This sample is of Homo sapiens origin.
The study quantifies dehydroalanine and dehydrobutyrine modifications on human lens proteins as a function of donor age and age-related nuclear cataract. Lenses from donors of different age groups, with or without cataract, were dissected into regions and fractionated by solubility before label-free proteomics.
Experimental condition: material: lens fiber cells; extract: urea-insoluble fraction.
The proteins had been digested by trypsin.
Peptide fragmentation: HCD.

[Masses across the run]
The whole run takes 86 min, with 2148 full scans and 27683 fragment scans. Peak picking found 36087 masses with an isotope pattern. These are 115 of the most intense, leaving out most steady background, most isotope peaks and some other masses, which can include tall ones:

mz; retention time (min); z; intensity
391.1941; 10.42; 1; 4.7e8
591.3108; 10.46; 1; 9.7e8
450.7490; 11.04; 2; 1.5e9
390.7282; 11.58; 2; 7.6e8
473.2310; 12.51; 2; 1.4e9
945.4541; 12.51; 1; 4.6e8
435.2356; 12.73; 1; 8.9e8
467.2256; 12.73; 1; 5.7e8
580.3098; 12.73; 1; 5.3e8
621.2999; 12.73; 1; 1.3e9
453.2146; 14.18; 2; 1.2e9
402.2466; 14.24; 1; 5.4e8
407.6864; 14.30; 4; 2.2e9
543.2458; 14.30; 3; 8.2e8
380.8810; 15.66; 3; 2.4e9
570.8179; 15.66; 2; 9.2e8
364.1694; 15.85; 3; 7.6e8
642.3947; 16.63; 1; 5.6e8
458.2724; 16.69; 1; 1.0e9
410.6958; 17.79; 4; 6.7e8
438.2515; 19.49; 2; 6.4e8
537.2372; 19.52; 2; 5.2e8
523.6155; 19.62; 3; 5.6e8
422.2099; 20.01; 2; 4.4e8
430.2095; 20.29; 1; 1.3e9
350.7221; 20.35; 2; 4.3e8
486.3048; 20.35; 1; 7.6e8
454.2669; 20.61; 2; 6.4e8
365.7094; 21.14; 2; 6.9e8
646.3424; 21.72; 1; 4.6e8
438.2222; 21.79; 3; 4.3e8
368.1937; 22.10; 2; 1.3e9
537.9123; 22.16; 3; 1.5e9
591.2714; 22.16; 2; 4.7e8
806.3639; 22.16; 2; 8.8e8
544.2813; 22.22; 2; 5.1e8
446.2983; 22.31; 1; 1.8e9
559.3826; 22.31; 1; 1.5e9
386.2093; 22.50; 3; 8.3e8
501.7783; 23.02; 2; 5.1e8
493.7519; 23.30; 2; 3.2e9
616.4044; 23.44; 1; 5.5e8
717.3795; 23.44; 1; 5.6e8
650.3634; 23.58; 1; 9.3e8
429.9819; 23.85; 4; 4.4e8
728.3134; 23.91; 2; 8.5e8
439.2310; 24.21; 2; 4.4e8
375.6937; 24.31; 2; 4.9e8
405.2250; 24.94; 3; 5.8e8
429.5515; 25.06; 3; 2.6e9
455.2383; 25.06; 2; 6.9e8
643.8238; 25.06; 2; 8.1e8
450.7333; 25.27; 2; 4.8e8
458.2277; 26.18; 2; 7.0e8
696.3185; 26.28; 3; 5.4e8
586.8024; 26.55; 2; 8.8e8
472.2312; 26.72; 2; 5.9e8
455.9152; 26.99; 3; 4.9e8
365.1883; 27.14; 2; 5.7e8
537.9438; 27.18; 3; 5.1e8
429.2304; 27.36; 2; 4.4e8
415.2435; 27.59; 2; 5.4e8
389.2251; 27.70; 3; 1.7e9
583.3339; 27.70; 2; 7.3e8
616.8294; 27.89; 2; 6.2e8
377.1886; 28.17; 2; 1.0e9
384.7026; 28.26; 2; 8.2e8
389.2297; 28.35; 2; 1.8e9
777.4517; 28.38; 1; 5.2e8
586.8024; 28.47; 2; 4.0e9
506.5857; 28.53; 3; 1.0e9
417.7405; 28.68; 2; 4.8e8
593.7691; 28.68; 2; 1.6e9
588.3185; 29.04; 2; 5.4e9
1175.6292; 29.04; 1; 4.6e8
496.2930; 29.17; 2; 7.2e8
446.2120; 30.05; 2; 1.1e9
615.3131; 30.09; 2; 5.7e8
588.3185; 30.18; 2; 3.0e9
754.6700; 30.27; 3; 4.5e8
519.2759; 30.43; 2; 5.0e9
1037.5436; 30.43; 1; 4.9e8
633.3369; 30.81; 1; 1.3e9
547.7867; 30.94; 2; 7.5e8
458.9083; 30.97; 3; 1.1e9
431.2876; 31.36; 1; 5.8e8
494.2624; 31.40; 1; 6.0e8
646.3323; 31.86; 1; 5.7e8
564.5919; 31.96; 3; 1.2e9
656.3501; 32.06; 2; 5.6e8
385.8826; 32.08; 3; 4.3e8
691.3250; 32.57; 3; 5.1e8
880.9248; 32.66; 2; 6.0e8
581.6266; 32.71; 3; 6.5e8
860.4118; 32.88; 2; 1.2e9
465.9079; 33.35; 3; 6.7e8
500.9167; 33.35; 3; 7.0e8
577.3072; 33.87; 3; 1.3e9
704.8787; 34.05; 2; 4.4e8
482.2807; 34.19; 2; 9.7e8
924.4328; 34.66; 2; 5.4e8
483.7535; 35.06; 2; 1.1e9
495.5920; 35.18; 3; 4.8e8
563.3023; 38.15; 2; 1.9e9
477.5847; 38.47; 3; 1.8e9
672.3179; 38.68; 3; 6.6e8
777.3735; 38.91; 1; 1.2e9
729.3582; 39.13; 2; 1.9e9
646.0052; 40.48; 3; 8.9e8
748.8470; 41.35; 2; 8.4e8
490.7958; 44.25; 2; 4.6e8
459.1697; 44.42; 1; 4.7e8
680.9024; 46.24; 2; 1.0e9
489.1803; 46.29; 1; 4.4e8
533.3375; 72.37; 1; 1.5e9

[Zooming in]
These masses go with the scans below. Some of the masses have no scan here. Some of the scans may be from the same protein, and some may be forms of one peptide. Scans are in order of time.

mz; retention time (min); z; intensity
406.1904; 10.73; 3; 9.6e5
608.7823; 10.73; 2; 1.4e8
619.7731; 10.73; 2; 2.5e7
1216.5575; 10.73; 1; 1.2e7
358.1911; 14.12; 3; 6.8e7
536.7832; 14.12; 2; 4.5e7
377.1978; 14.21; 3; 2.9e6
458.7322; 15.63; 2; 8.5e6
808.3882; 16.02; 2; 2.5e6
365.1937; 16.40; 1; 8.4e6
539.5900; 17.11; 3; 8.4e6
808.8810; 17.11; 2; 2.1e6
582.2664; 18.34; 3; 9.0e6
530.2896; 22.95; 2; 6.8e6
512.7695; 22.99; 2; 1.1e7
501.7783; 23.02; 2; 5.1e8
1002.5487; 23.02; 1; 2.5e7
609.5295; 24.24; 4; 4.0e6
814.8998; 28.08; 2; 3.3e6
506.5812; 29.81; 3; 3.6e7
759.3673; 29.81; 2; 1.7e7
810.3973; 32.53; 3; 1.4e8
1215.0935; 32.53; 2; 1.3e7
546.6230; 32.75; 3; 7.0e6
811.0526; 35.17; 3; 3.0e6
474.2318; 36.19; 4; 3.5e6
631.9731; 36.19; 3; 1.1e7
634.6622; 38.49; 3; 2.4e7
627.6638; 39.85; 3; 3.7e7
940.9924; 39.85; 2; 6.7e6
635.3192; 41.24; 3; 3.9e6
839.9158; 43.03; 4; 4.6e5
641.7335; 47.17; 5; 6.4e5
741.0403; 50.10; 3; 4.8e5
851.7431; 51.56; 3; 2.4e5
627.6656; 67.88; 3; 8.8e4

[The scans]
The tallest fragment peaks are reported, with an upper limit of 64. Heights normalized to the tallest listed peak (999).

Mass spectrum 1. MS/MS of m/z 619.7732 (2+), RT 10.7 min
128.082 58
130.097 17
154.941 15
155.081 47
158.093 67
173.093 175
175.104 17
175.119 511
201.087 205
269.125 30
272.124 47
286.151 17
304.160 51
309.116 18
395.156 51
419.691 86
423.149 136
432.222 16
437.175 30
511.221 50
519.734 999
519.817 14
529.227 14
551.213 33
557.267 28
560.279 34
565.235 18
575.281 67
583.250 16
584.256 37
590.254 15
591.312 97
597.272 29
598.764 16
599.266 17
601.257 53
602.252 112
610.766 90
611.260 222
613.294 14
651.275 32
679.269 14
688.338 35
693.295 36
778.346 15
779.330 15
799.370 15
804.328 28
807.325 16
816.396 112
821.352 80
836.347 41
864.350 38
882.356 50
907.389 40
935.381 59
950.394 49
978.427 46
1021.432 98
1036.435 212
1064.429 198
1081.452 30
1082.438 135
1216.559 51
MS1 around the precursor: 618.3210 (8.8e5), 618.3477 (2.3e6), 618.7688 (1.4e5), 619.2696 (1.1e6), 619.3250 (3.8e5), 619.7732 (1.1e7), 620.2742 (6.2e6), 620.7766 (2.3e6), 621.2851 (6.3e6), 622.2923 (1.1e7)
Suggested sequence: AEAEQQQQER + a sodium ion in place of a proton (+21.982 Da) (site open)
Confidence: fairly confident
Alternative assignments: none found
Source protein: Phakinin (BFSP2, Q13515)
Annotation: 158.093 y1-NH3; 173.093 a2; 175.119 y1; 201.087 b2; 272.124 b3; 286.151 y2-H2O; 304.160 y2; 395.156 a4; 423.149 b4; 432.222 y3; 511.221 y8-NH3++; 519.734 y8++; 551.213 b5; 560.279 y4; 584.256 y9++; 610.766 p-H2O++; 611.260 p-NH3++; 651.275 a6; 679.269 b6; 688.338 y5; 779.330 a7; 799.370 y6-NH3; 807.325 b7; 816.396 y6; 907.389 a8; 935.381 b8; 950.394 y7-NH3; 1021.432 y8-NH3; 1036.435 a9; 1064.429 b9

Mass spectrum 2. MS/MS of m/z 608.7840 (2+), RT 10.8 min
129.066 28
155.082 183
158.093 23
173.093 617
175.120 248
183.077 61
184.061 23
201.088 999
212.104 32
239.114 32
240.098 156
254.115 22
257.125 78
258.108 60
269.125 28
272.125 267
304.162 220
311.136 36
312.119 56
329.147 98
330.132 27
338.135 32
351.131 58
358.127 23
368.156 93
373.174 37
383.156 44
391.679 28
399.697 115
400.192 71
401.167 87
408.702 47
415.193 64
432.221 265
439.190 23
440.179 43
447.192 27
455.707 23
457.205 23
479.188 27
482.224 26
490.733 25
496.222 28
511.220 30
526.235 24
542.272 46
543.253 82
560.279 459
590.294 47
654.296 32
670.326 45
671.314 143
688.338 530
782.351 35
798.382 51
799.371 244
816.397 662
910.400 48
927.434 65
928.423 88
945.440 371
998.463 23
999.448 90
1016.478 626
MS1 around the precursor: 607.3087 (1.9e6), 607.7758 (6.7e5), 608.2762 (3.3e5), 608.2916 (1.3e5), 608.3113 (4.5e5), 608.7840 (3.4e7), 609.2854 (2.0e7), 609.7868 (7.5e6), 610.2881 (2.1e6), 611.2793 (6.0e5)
Compared with scan 1, the neutral mass is about 21.98 Da lighter. The peaks in common include scan 1's b2, b3, y1, y2, y3, y4, y5 and y6. Shifted by that mass: that scan's b4 to 401.167.
Suggested sequence: AEAEQQQQER
Confidence: confident
Alternative assignments: none found
Source protein: Phakinin (BFSP2, Q13515)
Annotation: 158.093 y1-NH3; 173.093 a2; 175.120 y1; 183.077 b2-H2O; 201.088 b2; 240.098 int. EQ-H2O; 254.115 b3-H2O; 257.125 int. QQ; 258.108 int. EQ; 272.125 b3; 304.162 y2; 311.136 int. AEQ-H2O; 312.119 int. EAE-H2O; 329.147 int. AEQ; 330.132 int. EAE; 373.174 a4; 383.156 b4-H2O; 399.697 y6-H2O++; 400.192 y6-NH3++; 401.167 b4; 408.702 y6++; 415.193 y3-NH3; 432.221 y3; 457.205 int. AEQQ; 511.220 b5-H2O; 542.272 y4-H2O; 543.253 y4-NH3; 560.279 y4; 670.326 y5-H2O; 671.314 y5-NH3; 688.338 y5; 798.382 y6-H2O; 799.371 y6-NH3; 816.397 y6; 927.434 y7-H2O; 945.440 y7; 998.463 y8-H2O; 999.448 y8-NH3; 1016.478 y8

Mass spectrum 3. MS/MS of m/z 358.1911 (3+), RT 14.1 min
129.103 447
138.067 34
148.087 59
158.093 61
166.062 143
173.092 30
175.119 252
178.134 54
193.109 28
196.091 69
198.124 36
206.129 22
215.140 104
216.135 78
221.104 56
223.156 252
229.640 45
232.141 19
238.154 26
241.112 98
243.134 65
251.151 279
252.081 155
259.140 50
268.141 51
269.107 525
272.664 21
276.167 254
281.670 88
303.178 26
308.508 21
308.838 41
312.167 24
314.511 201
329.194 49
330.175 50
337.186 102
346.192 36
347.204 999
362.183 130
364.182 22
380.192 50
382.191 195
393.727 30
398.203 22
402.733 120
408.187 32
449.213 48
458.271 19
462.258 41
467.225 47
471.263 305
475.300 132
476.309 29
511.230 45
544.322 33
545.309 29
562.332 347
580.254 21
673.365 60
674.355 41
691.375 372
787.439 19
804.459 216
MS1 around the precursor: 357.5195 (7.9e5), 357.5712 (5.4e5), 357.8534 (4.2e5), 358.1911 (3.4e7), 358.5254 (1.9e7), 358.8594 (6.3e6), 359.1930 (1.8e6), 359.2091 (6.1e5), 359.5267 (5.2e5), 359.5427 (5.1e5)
Suggested sequence: MHLESKATR
Confidence: confident
Alternative assignments: none found
Source protein: Phakinin (BFSP2, Q13515)
Annotation: 158.093 y1-NH3; 173.092 int. AT; 175.119 y1; 198.124 int. SK-H2O; 215.140 int. LE-CO; 216.135 int. SK; 223.156 int. HL-CO; 229.640 y4-NH3++; 238.154 y4++; 241.112 a2; 243.134 int. LE; 251.151 int. HL; 259.140 y2-NH3; 269.107 b2; 272.664 y5-H2O++; 276.167 y2; 281.670 y5++; 314.511 y8+++; 329.194 y3-H2O; 330.175 y3-NH3; 337.186 y6-H2O++; 346.192 y6++; 347.204 y3; 362.183 int. HLE-H2O; 364.182 b3-H2O; 380.192 int. HLE; 382.191 b3; 393.727 y7-H2O++; 402.733 y7++; 458.271 y4-NH3; 462.258 y8-H2O++; 467.225 int. HLES; 471.263 y8++; 475.300 y4; 511.230 b4; 544.322 y5-H2O; 545.309 y5-NH3; 562.332 y5; 580.254 b5-H2O; 673.365 y6-H2O; 691.375 y6; 787.439 y7-NH3; 804.459 y7

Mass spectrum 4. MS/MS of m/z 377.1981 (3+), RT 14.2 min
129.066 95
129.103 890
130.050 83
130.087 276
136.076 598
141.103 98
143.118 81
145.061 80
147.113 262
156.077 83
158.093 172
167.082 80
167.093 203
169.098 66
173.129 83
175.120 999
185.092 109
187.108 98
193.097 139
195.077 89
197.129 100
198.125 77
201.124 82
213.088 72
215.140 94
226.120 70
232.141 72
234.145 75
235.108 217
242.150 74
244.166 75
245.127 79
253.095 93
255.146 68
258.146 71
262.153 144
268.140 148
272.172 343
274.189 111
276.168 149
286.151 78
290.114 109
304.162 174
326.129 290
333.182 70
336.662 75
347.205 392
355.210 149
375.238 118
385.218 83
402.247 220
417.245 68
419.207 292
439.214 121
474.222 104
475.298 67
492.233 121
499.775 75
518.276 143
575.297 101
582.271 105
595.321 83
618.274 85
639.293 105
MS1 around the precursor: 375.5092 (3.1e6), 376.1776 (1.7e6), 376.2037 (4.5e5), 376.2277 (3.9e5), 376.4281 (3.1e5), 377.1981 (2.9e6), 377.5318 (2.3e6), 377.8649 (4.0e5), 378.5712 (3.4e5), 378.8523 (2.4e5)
Suggested sequence: MH[+57.0215]LESKATR
Confidence: tentative
Alternative assignments: [+57.0215]-MHLESKATR (doubtful)
Source protein: Phakinin (BFSP2, Q13515), if the peptide is right
Annotation for the first candidate: 158.093 y1-NH3; 175.120 y1; 276.168 y2; 326.129 b2; 347.205 y3; 439.214 b3; 475.298 y4; 499.775 y8++

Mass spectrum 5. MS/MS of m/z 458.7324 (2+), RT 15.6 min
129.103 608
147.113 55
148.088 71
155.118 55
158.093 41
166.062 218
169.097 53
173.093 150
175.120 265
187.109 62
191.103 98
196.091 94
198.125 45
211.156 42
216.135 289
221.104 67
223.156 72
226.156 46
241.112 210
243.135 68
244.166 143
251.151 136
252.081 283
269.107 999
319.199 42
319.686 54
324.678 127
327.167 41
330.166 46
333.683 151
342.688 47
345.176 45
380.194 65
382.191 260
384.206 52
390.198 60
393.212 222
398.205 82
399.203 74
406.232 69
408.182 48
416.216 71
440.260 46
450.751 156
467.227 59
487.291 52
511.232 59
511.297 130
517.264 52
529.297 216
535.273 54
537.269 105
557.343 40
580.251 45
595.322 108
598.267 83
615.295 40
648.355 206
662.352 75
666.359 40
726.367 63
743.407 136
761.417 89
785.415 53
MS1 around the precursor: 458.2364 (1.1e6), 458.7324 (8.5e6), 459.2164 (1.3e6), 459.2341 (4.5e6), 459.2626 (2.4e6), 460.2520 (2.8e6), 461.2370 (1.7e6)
Against scan 3, the neutral mass is about 156.10 Da lighter. Shared peaks include that scan's b2, b3 and b4. Shifted by that mass: scan 3's y3 to 191.103 (y2 here), y4 to 319.199 (y3 here), y5 to 406.232 (y4 here), y6 to 535.273 (y5 here), y7 to 648.355 (y6 here).
Suggested sequence: MHLESKAT
Confidence: confident
Alternative assignments: none found
Source protein: Phakinin (BFSP2, Q13515)
Annotation: 173.093 y2-H2O; 191.103 y2; 241.112 a2; 269.107 b2; 319.199 y3; 324.678 y6++; 327.167 int. ESK-H2O; 330.166 int. LES; 345.176 int. ESK; 380.194 int. HLE; 382.191 b3; 384.206 y7-H2O++; 390.198 b7-H2O++; 393.212 y7++; 399.203 b7++; 406.232 y4; 416.216 int. ESKA; 467.227 int. HLES; 511.232 b4; 517.264 y5-H2O; 535.273 y5; 580.251 b5-H2O; 598.267 b5; 648.355 y6; 726.367 b6; 785.415 y7

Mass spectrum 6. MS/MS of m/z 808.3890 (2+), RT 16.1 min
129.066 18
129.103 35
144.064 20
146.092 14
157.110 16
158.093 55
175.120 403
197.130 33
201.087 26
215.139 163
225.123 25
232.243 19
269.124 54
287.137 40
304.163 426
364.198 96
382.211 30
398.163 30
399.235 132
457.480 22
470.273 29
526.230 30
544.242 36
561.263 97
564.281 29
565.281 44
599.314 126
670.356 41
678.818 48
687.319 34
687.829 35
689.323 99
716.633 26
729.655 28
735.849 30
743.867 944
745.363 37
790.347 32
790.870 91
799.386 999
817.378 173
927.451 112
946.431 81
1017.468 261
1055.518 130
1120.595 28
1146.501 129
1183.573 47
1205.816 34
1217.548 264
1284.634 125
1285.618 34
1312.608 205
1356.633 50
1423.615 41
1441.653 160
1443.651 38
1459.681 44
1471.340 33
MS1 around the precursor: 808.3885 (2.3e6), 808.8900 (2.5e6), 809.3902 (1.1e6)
Relative to scan 1, the neutral mass is about 377.23 Da heavier. The peaks in common include scan 1's y1 and y2. Moved by the same mass: scan 1's b8 to 1312.608 (b11 here), b9 to 1441.653 (b12 here).
Suggested sequence: EIRAEAEQQQQ[+0.9840]ER
Confidence: confident
Alternative assignments: none found
Source protein: Phakinin (BFSP2, Q13515)
Annotation: 157.110 y1-H2O; 158.093 y1-NH3; 175.120 y1; 201.087 int. AE; 215.139 a2; 225.123 b2-H2O; 287.137 y2-NH3; 304.163 y2; 382.211 b3-NH3; 399.235 b3; 470.273 b4; 544.242 y4-NH3; 561.263 y4; 599.314 b5; 670.356 b6; 678.818 y11-NH3++; 687.319 y11++; 689.323 y5; 743.867 y12++; 799.386 b7; 817.378 y6; 927.451 b8; 946.431 y7; 1017.468 y8; 1055.518 b9; 1146.501 y9; 1183.573 b10; 1217.548 y10; 1312.608 b11; 1356.633 y11-NH3; 1441.653 b12

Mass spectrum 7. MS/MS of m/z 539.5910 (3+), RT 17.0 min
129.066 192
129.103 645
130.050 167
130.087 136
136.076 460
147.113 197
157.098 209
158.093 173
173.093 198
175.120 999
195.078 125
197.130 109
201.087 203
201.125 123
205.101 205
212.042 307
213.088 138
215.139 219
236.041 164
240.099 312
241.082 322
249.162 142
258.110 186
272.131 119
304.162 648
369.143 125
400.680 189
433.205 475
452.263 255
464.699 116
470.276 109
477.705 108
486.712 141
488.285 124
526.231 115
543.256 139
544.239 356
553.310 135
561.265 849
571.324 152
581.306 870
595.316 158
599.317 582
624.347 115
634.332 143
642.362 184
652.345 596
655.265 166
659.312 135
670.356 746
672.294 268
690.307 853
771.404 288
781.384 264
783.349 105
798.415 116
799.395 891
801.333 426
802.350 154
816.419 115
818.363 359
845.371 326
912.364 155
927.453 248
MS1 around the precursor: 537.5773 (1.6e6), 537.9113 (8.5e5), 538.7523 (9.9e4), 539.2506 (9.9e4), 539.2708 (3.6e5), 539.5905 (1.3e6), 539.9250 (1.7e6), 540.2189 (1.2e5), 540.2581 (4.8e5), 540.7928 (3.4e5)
Relative to scan 6, the neutral mass is about 0.99 Da heavier. Shared peaks include that scan's b4, b5, b6, b7, b8, y1, y2 and y4. Shifted by that mass: that scan's y5 to 690.307, y6 to 818.363.
Suggested sequence: EIRAEAEQQ[+0.9840]QQ[+0.9840]ER
Confidence: confident
Alternative assignments: none found
Source protein: Phakinin (BFSP2, Q13515)
Annotation: 158.093 y1-NH3; 173.093 int. AE-CO; 175.120 y1; 201.087 int. AE; 215.139 a2; 240.099 int. EQ-H2O; 258.110 int. EQ; 272.131 y4-H2O++; 304.162 y2; 400.680 y6-H2O++; 433.205 y3; 452.263 b4-H2O; 470.276 b4; 543.256 y4-H2O; 544.239 y4-NH3; 561.265 y4; 571.324 a5; 581.306 b5-H2O; 599.317 b5; 642.362 a6; 652.345 b6-H2O; 670.356 b6; 672.294 y5-H2O; 690.307 y5; 771.404 a7; 781.384 b7-H2O; 799.395 b7; 801.333 y6-NH3; 818.363 y6; 927.453 b8

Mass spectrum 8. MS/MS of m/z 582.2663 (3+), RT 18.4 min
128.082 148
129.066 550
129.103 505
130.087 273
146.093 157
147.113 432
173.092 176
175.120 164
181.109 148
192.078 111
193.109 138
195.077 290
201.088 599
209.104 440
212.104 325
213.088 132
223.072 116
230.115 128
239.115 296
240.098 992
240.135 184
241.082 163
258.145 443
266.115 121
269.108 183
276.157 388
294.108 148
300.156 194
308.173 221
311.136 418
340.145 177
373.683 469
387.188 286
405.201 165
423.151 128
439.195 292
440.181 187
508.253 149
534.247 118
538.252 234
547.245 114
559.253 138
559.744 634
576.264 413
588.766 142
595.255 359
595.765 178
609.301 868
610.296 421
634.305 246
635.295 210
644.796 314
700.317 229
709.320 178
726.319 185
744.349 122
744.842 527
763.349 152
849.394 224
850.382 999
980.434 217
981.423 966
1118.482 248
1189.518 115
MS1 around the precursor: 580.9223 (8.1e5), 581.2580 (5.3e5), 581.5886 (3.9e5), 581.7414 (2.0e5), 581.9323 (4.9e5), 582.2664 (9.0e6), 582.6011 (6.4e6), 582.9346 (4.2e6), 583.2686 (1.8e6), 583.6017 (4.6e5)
Suggested sequence: QQAEVAHMSQTQ[+0.9840]EEK
Confidence: leaning
Alternative assignments: QQAEVAHMSQ[+0.9840]TQEEK (doubtful)
Source protein: Phakinin (BFSP2, Q13515)
Annotation for the first candidate: 129.103 y1-H2O; 130.087 y1-NH3; 147.113 y1; 173.092 int. AE-CO; 181.109 int. AH-CO; 201.088 int. AE; 209.104 int. AH; 212.104 int. QT-H2O; 230.115 int. QT; 239.115 b2-H2O; 240.098 b2-NH3; 258.145 y2-H2O; 269.108 int. HM; 276.157 y2; 300.156 int. AEV; 308.173 int. VAH; 311.136 b3-NH3; 340.145 int. AHM; 373.683 b7-H2O++; 387.188 y3-H2O; 405.201 y3; 439.195 b4-H2O; 440.181 b4-NH3; 534.247 y4; 547.245 b10-NH3++; 559.744 y9++; 576.264 p-H2O+++; 609.301 b6-H2O; 635.295 y5; 644.796 y11++; 700.317 y12-H2O++; 709.320 y12++; 726.319 b13-H2O++; 744.842 y13++; 763.349 y6; 850.382 y7; 981.423 y8; 1118.482 y9; 1189.518 y10

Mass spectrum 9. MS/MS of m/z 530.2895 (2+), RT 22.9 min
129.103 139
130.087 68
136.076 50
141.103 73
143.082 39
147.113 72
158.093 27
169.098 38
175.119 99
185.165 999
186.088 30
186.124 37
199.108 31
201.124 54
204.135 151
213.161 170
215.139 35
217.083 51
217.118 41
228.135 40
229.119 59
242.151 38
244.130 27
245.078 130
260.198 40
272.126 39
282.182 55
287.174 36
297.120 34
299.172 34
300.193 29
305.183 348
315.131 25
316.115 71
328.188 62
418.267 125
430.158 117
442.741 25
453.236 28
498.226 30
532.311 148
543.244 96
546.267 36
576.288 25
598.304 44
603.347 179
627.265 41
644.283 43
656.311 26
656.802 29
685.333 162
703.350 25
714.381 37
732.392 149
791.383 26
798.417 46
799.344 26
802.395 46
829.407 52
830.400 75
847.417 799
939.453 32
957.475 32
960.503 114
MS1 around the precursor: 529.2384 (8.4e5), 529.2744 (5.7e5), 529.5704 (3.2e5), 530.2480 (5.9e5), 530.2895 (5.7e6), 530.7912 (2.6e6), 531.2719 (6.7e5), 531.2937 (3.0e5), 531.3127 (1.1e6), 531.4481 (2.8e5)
Suggested sequence: unassigned

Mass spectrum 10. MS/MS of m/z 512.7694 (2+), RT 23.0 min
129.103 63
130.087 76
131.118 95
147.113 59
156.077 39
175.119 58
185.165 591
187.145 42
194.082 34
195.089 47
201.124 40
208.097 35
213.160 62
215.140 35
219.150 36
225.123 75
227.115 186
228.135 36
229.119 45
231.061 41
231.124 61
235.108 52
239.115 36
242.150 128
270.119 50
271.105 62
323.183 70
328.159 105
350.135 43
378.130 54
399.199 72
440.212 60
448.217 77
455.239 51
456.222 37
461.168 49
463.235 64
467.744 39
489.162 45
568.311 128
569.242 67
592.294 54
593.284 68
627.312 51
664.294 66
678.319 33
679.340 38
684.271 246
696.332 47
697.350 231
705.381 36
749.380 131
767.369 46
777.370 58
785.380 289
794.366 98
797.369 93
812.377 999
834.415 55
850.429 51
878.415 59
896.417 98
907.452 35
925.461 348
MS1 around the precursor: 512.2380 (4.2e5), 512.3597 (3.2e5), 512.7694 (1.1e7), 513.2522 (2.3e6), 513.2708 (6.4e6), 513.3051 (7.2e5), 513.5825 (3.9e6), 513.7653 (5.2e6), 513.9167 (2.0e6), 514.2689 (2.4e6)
Suggested sequence: VIDEANLTK with a sodium ion in place of a proton (+21.982 Da) (unlocalised)
Confidence: fairly confident
Alternative assignments: none found
Source protein: Phakinin (BFSP2, Q13515)
Annotation: 129.103 y1-H2O; 130.087 y1-NH3; 147.113 y1; 185.165 a2; 187.145 int. LT-CO; 201.124 int. ID-CO; 213.160 b2; 215.140 int. LT; 228.135 int. NL; 229.119 int. ID; 463.235 y8++; 664.294 b6; 679.340 y6-H2O; 697.350 y6; 749.380 a7; 777.370 b7; 794.366 y7-H2O; 812.377 y7; 907.452 y8-H2O; 925.461 y8

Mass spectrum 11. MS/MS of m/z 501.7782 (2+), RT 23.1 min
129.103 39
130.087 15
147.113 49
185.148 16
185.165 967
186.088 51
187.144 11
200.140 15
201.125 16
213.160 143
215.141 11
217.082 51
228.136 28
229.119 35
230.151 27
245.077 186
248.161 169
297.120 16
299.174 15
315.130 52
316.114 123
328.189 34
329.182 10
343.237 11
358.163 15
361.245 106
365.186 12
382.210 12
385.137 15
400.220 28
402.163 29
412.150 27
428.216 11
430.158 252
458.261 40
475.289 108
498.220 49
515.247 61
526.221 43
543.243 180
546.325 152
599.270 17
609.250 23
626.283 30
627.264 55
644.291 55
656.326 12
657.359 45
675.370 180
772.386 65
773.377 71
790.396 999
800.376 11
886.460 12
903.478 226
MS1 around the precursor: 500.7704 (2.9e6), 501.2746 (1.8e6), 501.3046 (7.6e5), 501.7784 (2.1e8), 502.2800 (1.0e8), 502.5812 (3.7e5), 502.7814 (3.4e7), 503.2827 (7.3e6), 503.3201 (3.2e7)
Relative to scan 10, this peptide measures about 21.98 Da lighter. Shared peaks include that scan's b2 and y1. Shifted by that mass: that scan's y6 to 675.370, y7 to 790.396, y8 to 903.478.
Suggested sequence: VIDEANLTK
Confidence: confident
Alternative assignments: none found
Source protein: Phakinin (BFSP2, Q13515)
Annotation: 129.103 y1-H2O; 130.087 y1-NH3; 147.113 y1; 185.165 a2; 186.088 int. AN; 187.144 int. LT-CO; 200.140 int. NL-CO; 201.125 int. ID-CO; 213.160 b2; 215.141 int. LT; 217.082 int. DE-CO; 228.136 int. NL; 229.119 int. ID; 230.151 y2-H2O; 245.077 int. DE; 248.161 y2; 297.120 int. EAN-H2O; 299.174 int. ANL; 315.130 int. EAN; 316.114 int. DEA; 328.189 b3; 329.182 y6-H2O++; 343.237 y3-H2O; 358.163 int. IDE; 361.245 y3; 400.220 int. ANLT; 428.216 int. EANL; 430.158 int. DEAN; 458.261 y4-NH3; 475.289 y4; 546.325 y5; 657.359 y6-H2O; 675.370 y6; 772.386 y7-H2O; 773.377 y7-NH3; 790.396 y7; 886.460 y8-NH3; 903.478 y8

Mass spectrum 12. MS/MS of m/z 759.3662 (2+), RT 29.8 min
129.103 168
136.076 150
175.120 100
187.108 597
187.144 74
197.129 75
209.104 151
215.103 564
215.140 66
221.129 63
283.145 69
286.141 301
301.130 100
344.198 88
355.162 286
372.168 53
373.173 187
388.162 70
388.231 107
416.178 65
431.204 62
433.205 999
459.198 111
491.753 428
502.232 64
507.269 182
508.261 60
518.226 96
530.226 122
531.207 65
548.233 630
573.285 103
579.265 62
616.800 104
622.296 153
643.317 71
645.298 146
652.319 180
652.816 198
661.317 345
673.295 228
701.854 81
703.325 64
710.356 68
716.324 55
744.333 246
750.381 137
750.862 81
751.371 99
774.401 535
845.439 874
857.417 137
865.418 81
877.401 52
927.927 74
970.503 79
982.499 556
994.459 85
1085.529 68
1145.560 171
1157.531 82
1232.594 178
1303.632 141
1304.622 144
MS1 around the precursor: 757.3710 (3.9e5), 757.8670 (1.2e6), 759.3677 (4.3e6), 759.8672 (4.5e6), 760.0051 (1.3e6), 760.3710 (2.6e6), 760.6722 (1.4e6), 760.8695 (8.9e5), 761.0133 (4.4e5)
Suggested sequence: DVASYHALLDREE
Confidence: confident
Alternative assignments: none found
Source protein: Phakinin (BFSP2, Q13515)
Annotation: 136.076 immonium Y; 187.108 a2; 209.104 int. HA; 215.103 b2; 286.141 b3; 301.130 int. YH; 355.162 b4-H2O; 372.168 int. YHA; 373.173 b4; 388.162 int. SYH; 416.178 y3-NH3; 433.205 y3; 459.198 int. ASYH; 491.753 y8++; 518.226 b5-H2O; 530.226 y4-H2O; 531.207 y4-NH3; 548.233 y4; 573.285 y9++; 616.800 y10++; 645.298 a6; 652.319 y11++; 652.816 y11++ 13C; 661.317 y5; 673.295 b6; 701.854 y12++; 744.333 b7; 774.401 y6; 845.439 y7; 857.417 b8; 970.503 b9; 982.499 y8; 1085.529 b10; 1145.560 y9; 1232.594 y10; 1303.632 y11

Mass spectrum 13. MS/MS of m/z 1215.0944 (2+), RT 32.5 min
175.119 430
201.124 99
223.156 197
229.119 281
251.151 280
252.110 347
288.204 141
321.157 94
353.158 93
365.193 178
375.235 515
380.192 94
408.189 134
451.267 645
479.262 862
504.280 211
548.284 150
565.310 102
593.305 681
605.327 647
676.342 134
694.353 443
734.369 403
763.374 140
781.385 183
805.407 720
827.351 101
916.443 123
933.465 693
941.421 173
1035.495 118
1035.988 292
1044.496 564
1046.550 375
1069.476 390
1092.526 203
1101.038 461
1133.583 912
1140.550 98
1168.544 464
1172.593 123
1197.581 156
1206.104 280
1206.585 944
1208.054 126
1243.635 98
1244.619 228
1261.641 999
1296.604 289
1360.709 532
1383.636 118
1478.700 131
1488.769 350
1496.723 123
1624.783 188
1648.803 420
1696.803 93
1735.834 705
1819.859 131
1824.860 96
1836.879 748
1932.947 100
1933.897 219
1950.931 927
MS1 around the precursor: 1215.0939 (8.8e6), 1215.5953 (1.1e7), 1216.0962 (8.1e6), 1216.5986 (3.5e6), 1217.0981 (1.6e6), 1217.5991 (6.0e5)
Suggested sequence: VELHNTSC[+57.0215]QVQSLQAETESLR
Confidence: confident
Alternative assignments: none found
Source protein: Phakinin (BFSP2, Q13515)
Annotation: 175.119 y1; 201.124 a2; 223.156 int. LH-CO; 229.119 b2; 251.151 int. LH; 252.110 int. HN; 288.204 y2; 353.158 int. HNT; 365.193 int. LHN; 375.235 y3; 380.192 int. ELH; 451.267 a4; 479.262 b4; 504.280 y4; 565.310 a5; 593.305 b5; 605.327 y5; 676.342 b6-H2O; 694.353 b6; 734.369 y6; 763.374 b7-H2O; 781.385 b7; 805.407 y7; 916.443 y8-NH3; 933.465 y8; 941.421 b8; 1035.495 y18-H2O++; 1035.988 y18-NH3++; 1044.496 y18++; 1046.550 y9; 1069.476 b9; 1092.526 y19-NH3++; 1101.038 y19++; 1133.583 y10; 1140.550 a10; 1168.544 b10; 1206.585 p-NH3++; 1243.635 y11-H2O; 1244.619 y11-NH3; 1261.641 y11; 1296.604 b11; 1360.709 y12; 1383.636 b12; 1478.700 b13-H2O; 1488.769 y13; 1496.723 b13; 1624.783 b14; 1648.803 y14; 1735.834 y15; 1819.859 y16-NH3; 1824.860 b16; 1836.879 y16; 1933.897 y17-NH3; 1950.931 y17

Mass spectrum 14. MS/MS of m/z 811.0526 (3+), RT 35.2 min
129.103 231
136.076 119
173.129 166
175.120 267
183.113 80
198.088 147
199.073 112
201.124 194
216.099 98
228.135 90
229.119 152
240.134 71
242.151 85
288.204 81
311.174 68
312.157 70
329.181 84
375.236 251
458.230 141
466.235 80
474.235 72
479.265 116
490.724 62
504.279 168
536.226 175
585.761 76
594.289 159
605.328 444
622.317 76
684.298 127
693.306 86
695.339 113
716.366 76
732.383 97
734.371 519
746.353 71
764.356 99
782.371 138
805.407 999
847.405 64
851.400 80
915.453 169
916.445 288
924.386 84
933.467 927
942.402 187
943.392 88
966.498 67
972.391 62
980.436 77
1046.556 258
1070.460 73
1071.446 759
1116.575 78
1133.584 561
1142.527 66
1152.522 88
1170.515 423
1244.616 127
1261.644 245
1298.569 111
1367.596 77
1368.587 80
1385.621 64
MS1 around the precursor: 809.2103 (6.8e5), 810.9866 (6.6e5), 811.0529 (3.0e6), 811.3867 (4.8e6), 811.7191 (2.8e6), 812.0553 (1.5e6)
Compared with scan 13, the neutral mass is about 1.96 Da heavier. The peaks in common include that scan's y4, y5, y6, y7, y8, y9, y10 and y11. Shifted by that mass: scan 13's b9 to 1071.446, b10 to 1170.515, b11 to 1298.569.
Suggested sequence: VELHN[+0.9840]TSC[+57.0215]Q[+0.9840]VQSLQAETESLR
Confidence: confident
Alternative assignments: none found
Source protein: Phakinin (BFSP2, Q13515)
Annotation: 175.120 y1; 198.088 int. QS-H2O; 201.124 a2; 216.099 int. QS; 228.135 int. VQ; 229.119 b2; 240.134 b4++; 242.151 int. LQ; 288.204 y2; 311.174 int. QSL-H2O; 329.181 int. QSL; 375.236 y3; 458.230 y8-H2O++; 479.265 b4; 504.279 y4; 536.226 b9++; 585.761 b10++; 594.289 b5; 605.328 y5; 622.317 y11-H2O++; 684.298 b12-H2O++; 693.306 b12++; 695.339 b6; 716.366 y6-H2O; 734.371 y6; 764.356 b7-H2O; 782.371 b7; 805.407 y7; 915.453 y8-H2O; 916.445 y8-NH3; 924.386 b8-H2O; 933.467 y8; 942.402 b8; 1046.556 y9; 1071.446 b9; 1133.584 y10; 1170.515 b10; 1244.616 y11-NH3; 1261.644 y11; 1298.569 b11; 1367.596 b12-H2O; 1368.587 b12-NH3

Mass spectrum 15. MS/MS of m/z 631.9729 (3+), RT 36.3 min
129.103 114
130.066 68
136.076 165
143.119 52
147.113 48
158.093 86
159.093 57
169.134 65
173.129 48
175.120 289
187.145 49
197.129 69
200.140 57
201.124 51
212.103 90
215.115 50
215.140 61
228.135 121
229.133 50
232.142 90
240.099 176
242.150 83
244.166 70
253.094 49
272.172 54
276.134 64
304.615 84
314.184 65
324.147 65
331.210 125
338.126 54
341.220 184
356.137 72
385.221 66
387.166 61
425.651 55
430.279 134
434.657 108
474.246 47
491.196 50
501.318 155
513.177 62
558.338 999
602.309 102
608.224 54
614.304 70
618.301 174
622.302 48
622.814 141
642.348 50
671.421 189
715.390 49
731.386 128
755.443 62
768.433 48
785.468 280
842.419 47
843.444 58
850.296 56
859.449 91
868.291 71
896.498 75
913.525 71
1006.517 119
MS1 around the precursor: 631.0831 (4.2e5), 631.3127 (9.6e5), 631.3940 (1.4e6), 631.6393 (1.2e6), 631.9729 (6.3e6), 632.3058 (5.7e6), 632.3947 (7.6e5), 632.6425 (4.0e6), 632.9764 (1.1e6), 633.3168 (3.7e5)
Suggested sequence: HW[+31.9898]HDMELQNLGAVVGR
Confidence: fairly confident
Alternative assignments: none found
Source protein: Phakinin (BFSP2, Q13515)
Annotation: 158.093 y1-NH3; 159.093 immonium W; 175.120 y1; 200.140 int. NL-CO; 215.115 y2-NH3; 228.135 int. NL; 232.142 y2; 242.150 int. LQ; 253.094 int. HD; 304.615 b4++; 314.184 y3-NH3; 331.210 y3; 338.126 b2-H2O; 341.220 int. LGAV; 356.137 b2; 425.651 b6-H2O++; 430.279 y4; 434.657 b6++; 491.196 b7++; 501.318 y5; 513.177 int. HDME; 558.338 y6; 608.224 b4; 671.421 y7; 768.433 y8-NH3; 785.468 y8; 850.296 b6-H2O; 896.498 y9-NH3; 913.525 y9

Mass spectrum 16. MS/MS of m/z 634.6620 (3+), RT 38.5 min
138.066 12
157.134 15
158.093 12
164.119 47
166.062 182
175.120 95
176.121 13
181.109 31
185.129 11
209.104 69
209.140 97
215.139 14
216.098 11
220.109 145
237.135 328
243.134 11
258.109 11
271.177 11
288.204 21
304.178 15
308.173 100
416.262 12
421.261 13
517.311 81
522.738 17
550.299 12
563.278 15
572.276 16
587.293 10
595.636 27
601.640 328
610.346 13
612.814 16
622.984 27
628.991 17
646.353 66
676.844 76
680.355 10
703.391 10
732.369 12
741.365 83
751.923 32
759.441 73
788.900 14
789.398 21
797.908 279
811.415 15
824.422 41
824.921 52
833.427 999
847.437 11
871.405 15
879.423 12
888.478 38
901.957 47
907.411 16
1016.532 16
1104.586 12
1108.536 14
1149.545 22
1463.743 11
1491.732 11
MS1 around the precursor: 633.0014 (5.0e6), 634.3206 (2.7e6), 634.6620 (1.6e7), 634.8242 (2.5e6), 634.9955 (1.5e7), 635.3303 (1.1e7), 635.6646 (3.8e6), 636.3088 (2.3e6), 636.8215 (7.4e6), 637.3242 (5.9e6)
Suggested sequence: unassigned

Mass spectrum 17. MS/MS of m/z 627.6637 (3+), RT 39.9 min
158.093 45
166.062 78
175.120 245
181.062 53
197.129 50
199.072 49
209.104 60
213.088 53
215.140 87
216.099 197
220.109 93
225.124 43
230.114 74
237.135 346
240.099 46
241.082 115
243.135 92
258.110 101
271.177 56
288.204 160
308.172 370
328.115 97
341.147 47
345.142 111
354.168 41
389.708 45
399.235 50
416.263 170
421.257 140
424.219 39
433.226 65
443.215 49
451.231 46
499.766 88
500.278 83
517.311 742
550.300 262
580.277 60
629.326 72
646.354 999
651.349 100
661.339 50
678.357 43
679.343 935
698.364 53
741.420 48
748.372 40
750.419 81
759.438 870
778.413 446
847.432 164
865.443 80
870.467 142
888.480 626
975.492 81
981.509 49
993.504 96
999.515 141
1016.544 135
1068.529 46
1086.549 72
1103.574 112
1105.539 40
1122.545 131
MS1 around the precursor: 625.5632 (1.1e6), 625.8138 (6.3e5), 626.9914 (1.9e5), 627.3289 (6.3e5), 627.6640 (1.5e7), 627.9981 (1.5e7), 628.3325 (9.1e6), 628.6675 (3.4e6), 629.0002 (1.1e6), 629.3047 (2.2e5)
Suggested sequence: VHALEQ[+0.9840]VSQELETQLR
Confidence: confident
Alternative assignments: none found
Source protein: Phakinin (BFSP2, Q13515)
Annotation: 158.093 y1-NH3; 175.120 y1; 209.104 int. HA; 215.140 int. LE-CO; 216.099 int. SQ; 225.124 int. LE-H2O; 230.114 int. TQ; 237.135 b2; 240.099 int. QE-H2O; 243.135 int. LE; 258.110 int. QE; 271.177 y2-NH3; 288.204 y2; 308.172 b3; 345.142 int. SQE; 389.708 b7++; 399.235 y3-NH3; 416.263 y3; 421.257 b4; 424.219 b8-H2O++; 433.226 b8++; 443.215 int. ALEQ[+0.9840]; 451.231 int. HALE; 499.766 y8-H2O++; 517.311 y4; 550.300 b5; 629.326 y5-NH3; 646.354 y5; 651.349 a6; 661.339 b6-H2O; 679.343 b6; 741.420 y6-H2O; 750.419 a7; 759.438 y6; 778.413 b7; 847.432 b8-H2O; 865.443 b8; 870.467 y7-H2O; 888.480 y7; 975.492 b9-H2O; 993.504 b9; 999.515 y8-NH3; 1016.544 y8; 1086.549 y9-NH3; 1103.574 y9; 1122.545 b10

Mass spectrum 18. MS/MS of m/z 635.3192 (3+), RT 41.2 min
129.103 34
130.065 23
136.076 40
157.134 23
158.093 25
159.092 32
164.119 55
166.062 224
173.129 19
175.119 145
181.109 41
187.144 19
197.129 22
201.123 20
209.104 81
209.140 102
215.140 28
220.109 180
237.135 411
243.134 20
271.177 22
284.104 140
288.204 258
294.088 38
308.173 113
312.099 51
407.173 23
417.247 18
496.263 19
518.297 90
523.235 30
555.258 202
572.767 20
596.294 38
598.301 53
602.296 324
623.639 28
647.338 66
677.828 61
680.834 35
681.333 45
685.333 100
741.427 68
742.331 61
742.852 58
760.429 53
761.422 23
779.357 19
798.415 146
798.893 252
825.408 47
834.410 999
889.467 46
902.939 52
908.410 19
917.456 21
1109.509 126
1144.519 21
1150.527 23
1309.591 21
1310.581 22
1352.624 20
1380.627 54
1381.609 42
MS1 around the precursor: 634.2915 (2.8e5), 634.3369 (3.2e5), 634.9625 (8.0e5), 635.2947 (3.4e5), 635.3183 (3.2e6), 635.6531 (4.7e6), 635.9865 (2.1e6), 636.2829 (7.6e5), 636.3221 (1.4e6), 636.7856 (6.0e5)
Suggested sequence: VHALEQVSQELETQLR + an aluminium ion in place of three protons (+23.958 Da) (site open)
Confidence: doubtful
Alternative assignments: none found
Source protein: Phakinin (BFSP2, Q13515), if the peptide is right
Annotation: 158.093 y1-NH3; 175.119 y1; 181.109 int. HA-CO; 209.104 int. HA; 209.140 a2; 215.140 int. LE-CO; 237.135 b2; 243.134 int. LE; 271.177 y2-NH3; 288.204 y2; 308.173 b3; 555.258 y9-H2O++; 602.296 y15+++; 677.828 y11++; 741.427 y6-H2O; 798.893 y13++; 825.408 y14-H2O++; 834.410 y14++; 902.939 y15++; 1109.509 y9-H2O

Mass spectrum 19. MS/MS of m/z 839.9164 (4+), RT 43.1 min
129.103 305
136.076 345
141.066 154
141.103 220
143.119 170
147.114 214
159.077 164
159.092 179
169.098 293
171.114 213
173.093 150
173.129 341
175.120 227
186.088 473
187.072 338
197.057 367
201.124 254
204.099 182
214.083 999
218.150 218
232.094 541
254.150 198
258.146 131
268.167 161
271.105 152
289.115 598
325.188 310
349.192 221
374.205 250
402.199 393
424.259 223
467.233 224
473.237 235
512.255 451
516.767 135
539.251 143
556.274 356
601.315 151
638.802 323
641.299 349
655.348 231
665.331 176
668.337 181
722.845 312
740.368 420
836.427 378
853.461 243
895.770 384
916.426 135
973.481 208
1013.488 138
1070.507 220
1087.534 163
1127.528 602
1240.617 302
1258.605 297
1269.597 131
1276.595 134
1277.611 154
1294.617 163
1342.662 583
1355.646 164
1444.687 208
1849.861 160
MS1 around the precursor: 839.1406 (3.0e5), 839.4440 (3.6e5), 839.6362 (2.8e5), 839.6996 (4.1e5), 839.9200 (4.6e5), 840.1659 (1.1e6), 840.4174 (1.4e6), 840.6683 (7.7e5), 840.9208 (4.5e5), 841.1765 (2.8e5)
Suggested sequence: [+57.0215]-SSGLATVPAPGLERDHGAVEDLGGC[+57.0215]LVEYMAK
Confidence: leaning
Alternative assignments: none found
Source protein: Phakinin (BFSP2, Q13515), if the peptide is right
Annotation: 129.103 y1-H2O; 136.076 immonium Y; 141.103 int. PA-CO; 143.119 int. GL-CO; 147.114 y1; 169.098 int. PA; 171.114 int. GL; 173.093 int. AT; 201.124 y2-NH3; 204.099 a2; 214.083 b2-H2O; 218.150 y2; 232.094 b2; 258.146 int. SGL; 268.167 int. VPA; 271.105 b3-H2O; 289.115 b3; 349.192 y3; 374.205 a4; 402.199 b4; 473.237 b5; 512.255 y4; 556.274 b6-H2O; 641.299 y5; 655.348 b7-H2O; 668.337 int. PGLERD; 740.368 y6; 836.427 y7-NH3; 853.461 y7; 916.426 y17-NH3++; 1013.488 y8; 1070.507 y9; 1127.528 y10; 1240.617 y11; 1258.605 y23++; 1342.662 y25++; 1355.646 y12

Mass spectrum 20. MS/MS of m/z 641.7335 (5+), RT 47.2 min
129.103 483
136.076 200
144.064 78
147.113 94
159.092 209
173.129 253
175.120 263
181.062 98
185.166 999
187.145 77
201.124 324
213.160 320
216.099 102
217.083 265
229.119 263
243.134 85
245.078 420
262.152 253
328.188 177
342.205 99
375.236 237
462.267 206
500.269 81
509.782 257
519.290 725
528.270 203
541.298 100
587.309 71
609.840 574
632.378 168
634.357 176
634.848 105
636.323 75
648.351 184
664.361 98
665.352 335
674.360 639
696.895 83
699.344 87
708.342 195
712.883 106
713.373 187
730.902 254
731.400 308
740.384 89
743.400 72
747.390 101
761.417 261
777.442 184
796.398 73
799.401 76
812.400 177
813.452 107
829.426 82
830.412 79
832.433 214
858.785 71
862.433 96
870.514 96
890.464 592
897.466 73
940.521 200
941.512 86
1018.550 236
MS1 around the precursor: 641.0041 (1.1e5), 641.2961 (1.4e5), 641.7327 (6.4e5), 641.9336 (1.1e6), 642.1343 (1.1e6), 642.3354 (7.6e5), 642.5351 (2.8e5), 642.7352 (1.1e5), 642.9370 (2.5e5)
Suggested sequence: no reliable match

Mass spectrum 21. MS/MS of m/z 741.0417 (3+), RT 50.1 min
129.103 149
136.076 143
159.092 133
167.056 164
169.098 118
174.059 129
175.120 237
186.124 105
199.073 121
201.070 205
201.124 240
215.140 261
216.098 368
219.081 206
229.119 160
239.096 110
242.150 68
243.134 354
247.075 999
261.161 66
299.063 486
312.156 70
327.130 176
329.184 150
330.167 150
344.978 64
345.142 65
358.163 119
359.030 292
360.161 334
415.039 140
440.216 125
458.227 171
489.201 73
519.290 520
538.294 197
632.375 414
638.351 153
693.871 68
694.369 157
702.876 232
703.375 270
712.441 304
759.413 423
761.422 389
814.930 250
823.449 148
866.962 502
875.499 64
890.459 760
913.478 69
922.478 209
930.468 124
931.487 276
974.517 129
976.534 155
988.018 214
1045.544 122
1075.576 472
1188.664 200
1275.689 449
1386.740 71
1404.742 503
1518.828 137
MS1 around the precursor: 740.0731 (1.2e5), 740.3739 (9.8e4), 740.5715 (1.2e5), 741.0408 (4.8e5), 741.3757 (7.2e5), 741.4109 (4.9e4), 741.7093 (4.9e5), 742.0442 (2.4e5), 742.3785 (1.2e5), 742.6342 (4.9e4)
Suggested sequence: MDLESQIESLK[+57.0215]EELGSLSR
Confidence: fairly confident
Alternative assignments: none found
Source protein: Phakinin (BFSP2, Q13515)
Annotation: 175.120 y1; 201.124 int. SL; 215.140 int. LE-CO; 216.098 int. SQ; 219.081 a2; 229.119 int. DL; 242.150 int. QI; 243.134 int. LE; 247.075 b2; 312.156 int. LES-H2O; 327.130 int. ESQ-H2O; 329.184 int. SQI; 330.167 int. LES; 345.142 int. ESQ; 358.163 int. DLE; 360.161 b3; 458.227 int. LESQ; 489.201 b4; 519.290 y5; 538.294 y9++; 632.375 y6; 638.351 y11++; 693.871 y12-H2O++; 694.369 y12-NH3++; 702.876 y12++; 703.375 y12++ 13C; 759.413 y13++; 761.422 y7; 814.930 y14-NH3++; 823.449 y14++; 866.962 y15++; 890.459 y8; 922.478 y16-H2O++; 931.487 y16++; 988.018 y17++; 1045.544 y18++; 1075.576 y9; 1188.664 y10; 1275.689 y11; 1386.740 y12-H2O; 1404.742 y12

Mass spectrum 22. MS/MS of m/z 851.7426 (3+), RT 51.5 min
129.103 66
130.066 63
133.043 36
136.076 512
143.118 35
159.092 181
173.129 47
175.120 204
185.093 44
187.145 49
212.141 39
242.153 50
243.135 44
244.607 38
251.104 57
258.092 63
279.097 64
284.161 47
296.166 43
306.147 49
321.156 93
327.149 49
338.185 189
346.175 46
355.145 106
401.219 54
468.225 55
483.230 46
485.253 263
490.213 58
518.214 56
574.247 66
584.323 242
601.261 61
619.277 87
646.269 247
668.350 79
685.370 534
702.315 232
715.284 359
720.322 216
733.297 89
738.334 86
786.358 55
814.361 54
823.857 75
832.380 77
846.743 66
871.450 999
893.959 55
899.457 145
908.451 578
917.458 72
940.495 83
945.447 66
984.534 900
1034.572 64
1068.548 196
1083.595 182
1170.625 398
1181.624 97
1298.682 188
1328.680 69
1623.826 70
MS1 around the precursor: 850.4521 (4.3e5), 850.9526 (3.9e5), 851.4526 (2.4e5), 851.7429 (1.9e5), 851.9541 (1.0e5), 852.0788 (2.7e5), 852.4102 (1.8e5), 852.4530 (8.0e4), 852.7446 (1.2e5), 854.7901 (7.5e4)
Suggested sequence: YN[+0.9840]GSLTTPPC[+57.0215]YQSVLWTVFYR
Confidence: fairly confident
Alternative assignments: none found
Source protein: Carbonic anhydrase 14 (CA14, Q9ULX7)
Annotation: 133.043 immonium C(cam); 136.076 immonium Y; 159.092 immonium W; 175.120 y1; 251.104 a2; 258.092 int. PC[+57.0215]; 279.097 b2; 321.156 y2-NH3; 338.185 y2; 355.145 int. PPC[+57.0215]; 401.219 int. LWT; 468.225 y3-NH3; 485.253 y3; 584.323 y4; 619.277 b6-H2O; 646.269 int. PPC[+57.0215]YQ; 685.370 y5; 720.322 b7-H2O; 733.297 int. PPC[+57.0215]YQS; 738.334 b7; 871.450 y6; 908.451 y14++; 984.534 y7; 1083.595 y8; 1170.625 y9

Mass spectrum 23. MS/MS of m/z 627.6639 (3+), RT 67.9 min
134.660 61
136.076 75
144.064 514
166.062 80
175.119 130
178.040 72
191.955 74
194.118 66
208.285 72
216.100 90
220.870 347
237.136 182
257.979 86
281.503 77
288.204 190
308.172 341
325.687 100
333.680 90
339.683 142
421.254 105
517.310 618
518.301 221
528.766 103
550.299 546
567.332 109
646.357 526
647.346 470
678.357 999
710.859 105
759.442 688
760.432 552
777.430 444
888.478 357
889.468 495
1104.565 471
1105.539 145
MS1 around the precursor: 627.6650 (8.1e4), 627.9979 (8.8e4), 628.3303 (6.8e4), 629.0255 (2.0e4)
The same precursor as scan 17, but 28 min later. A modification may sit on another residue here, which would move the fragments between the two sites. The peaks in common include that scan's b4, b5, y1, y2, y4, y5, y6 and y7.
Suggested sequence: VHALEQVSQ[+0.9840]ELETQLR
Confidence: leaning
Alternative assignments: VHALEQVSQELETQ[+0.9840]LR (doubtful)
Source protein: Phakinin (BFSP2, Q13515)
Annotation for the first candidate: 175.119 y1; 237.136 b2; 288.204 y2; 308.172 b3; 339.683 b6++; 421.254 b4; 517.310 y4; 550.299 b5; 646.357 y5; 678.357 b6; 759.442 y6; 777.430 b7; 888.478 y7; 1104.565 y9

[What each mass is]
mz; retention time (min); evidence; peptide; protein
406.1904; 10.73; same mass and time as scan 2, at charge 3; AEAEQQQQER; BFSP2
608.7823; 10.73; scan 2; AEAEQQQQER; BFSP2
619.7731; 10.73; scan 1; AEAEQQQQER with a sodium ion in place of a proton (+21.982 Da); the site is not settled; BFSP2
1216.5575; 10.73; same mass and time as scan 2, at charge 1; AEAEQQQQER; BFSP2
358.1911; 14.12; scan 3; MHLESKATR; BFSP2
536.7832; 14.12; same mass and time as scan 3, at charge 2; MHLESKATR; BFSP2
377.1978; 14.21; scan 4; MH[+57.0215]LESKATR (only a guess); BFSP2, if the peptide is right
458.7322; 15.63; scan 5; MHLESKAT; BFSP2
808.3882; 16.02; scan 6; EIRAEAEQQQQ[+0.9840]ER; BFSP2
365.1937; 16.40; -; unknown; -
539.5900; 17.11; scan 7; EIRAEAEQQ[+0.9840]QQ[+0.9840]ER; BFSP2
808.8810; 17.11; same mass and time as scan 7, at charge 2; EIRAEAEQQ[+0.9840]QQ[+0.9840]ER; BFSP2
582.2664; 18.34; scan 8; QQAEVAHMSQTQ[+0.9840]EEK (site uncertain); BFSP2
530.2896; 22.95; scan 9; unknown; -
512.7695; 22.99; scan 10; VIDEANLTK and a sodium ion in place of a proton (+21.982 Da), position not fixed by the fragments; BFSP2
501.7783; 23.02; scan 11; VIDEANLTK; BFSP2
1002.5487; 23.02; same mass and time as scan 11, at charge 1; VIDEANLTK; BFSP2
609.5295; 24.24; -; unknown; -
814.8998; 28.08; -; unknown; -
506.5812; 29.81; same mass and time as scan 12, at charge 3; DVASYHALLDREE; BFSP2
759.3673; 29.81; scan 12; DVASYHALLDREE; BFSP2
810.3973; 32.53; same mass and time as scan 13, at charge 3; VELHNTSC[+57.0215]QVQSLQAETESLR; BFSP2
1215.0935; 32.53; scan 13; VELHNTSC[+57.0215]QVQSLQAETESLR; BFSP2
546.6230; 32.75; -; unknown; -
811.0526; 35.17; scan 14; VELHN[+0.9840]TSC[+57.0215]Q[+0.9840]VQSLQAETESLR; BFSP2
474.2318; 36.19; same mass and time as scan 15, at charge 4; HW[+31.9898]HDMELQNLGAVVGR; BFSP2
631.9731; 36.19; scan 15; HW[+31.9898]HDMELQNLGAVVGR; BFSP2
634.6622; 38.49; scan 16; unknown; -
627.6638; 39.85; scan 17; VHALEQ[+0.9840]VSQELETQLR; BFSP2
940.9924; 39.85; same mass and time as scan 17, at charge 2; VHALEQ[+0.9840]VSQELETQLR; BFSP2
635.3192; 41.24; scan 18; VHALEQVSQELETQLR, carrying an aluminium ion in place of three protons (+23.958 Da) at an undetermined site (only a guess); BFSP2, if the peptide is right
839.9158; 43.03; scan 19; [+57.0215]-SSGLATVPAPGLERDHGAVEDLGGC[+57.0215]LVEYMAK (uncertain); BFSP2, if the peptide is right
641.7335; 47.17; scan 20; unknown; -
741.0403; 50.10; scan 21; MDLESQIESLK[+57.0215]EELGSLSR; BFSP2
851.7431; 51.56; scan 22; YN[+0.9840]GSLTTPPC[+57.0215]YQSVLWTVFYR; CA14
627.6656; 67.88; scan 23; VHALEQVSQ[+0.9840]ELETQLR (site uncertain); BFSP2

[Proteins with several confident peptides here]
- Scans 1, 2, 3, 5, 6, 7, 8, 10, 11, 12, 13, 14, 15, 17, 21 and 23: 11 peptides of Phakinin (BFSP2, Q13515). These scans cover residues 122-146, 212-239, 298-312, 319-339, 354-369, 376-388 and 401-413 of its 415 residues. Scans 4, 18 and 19 may belong here too.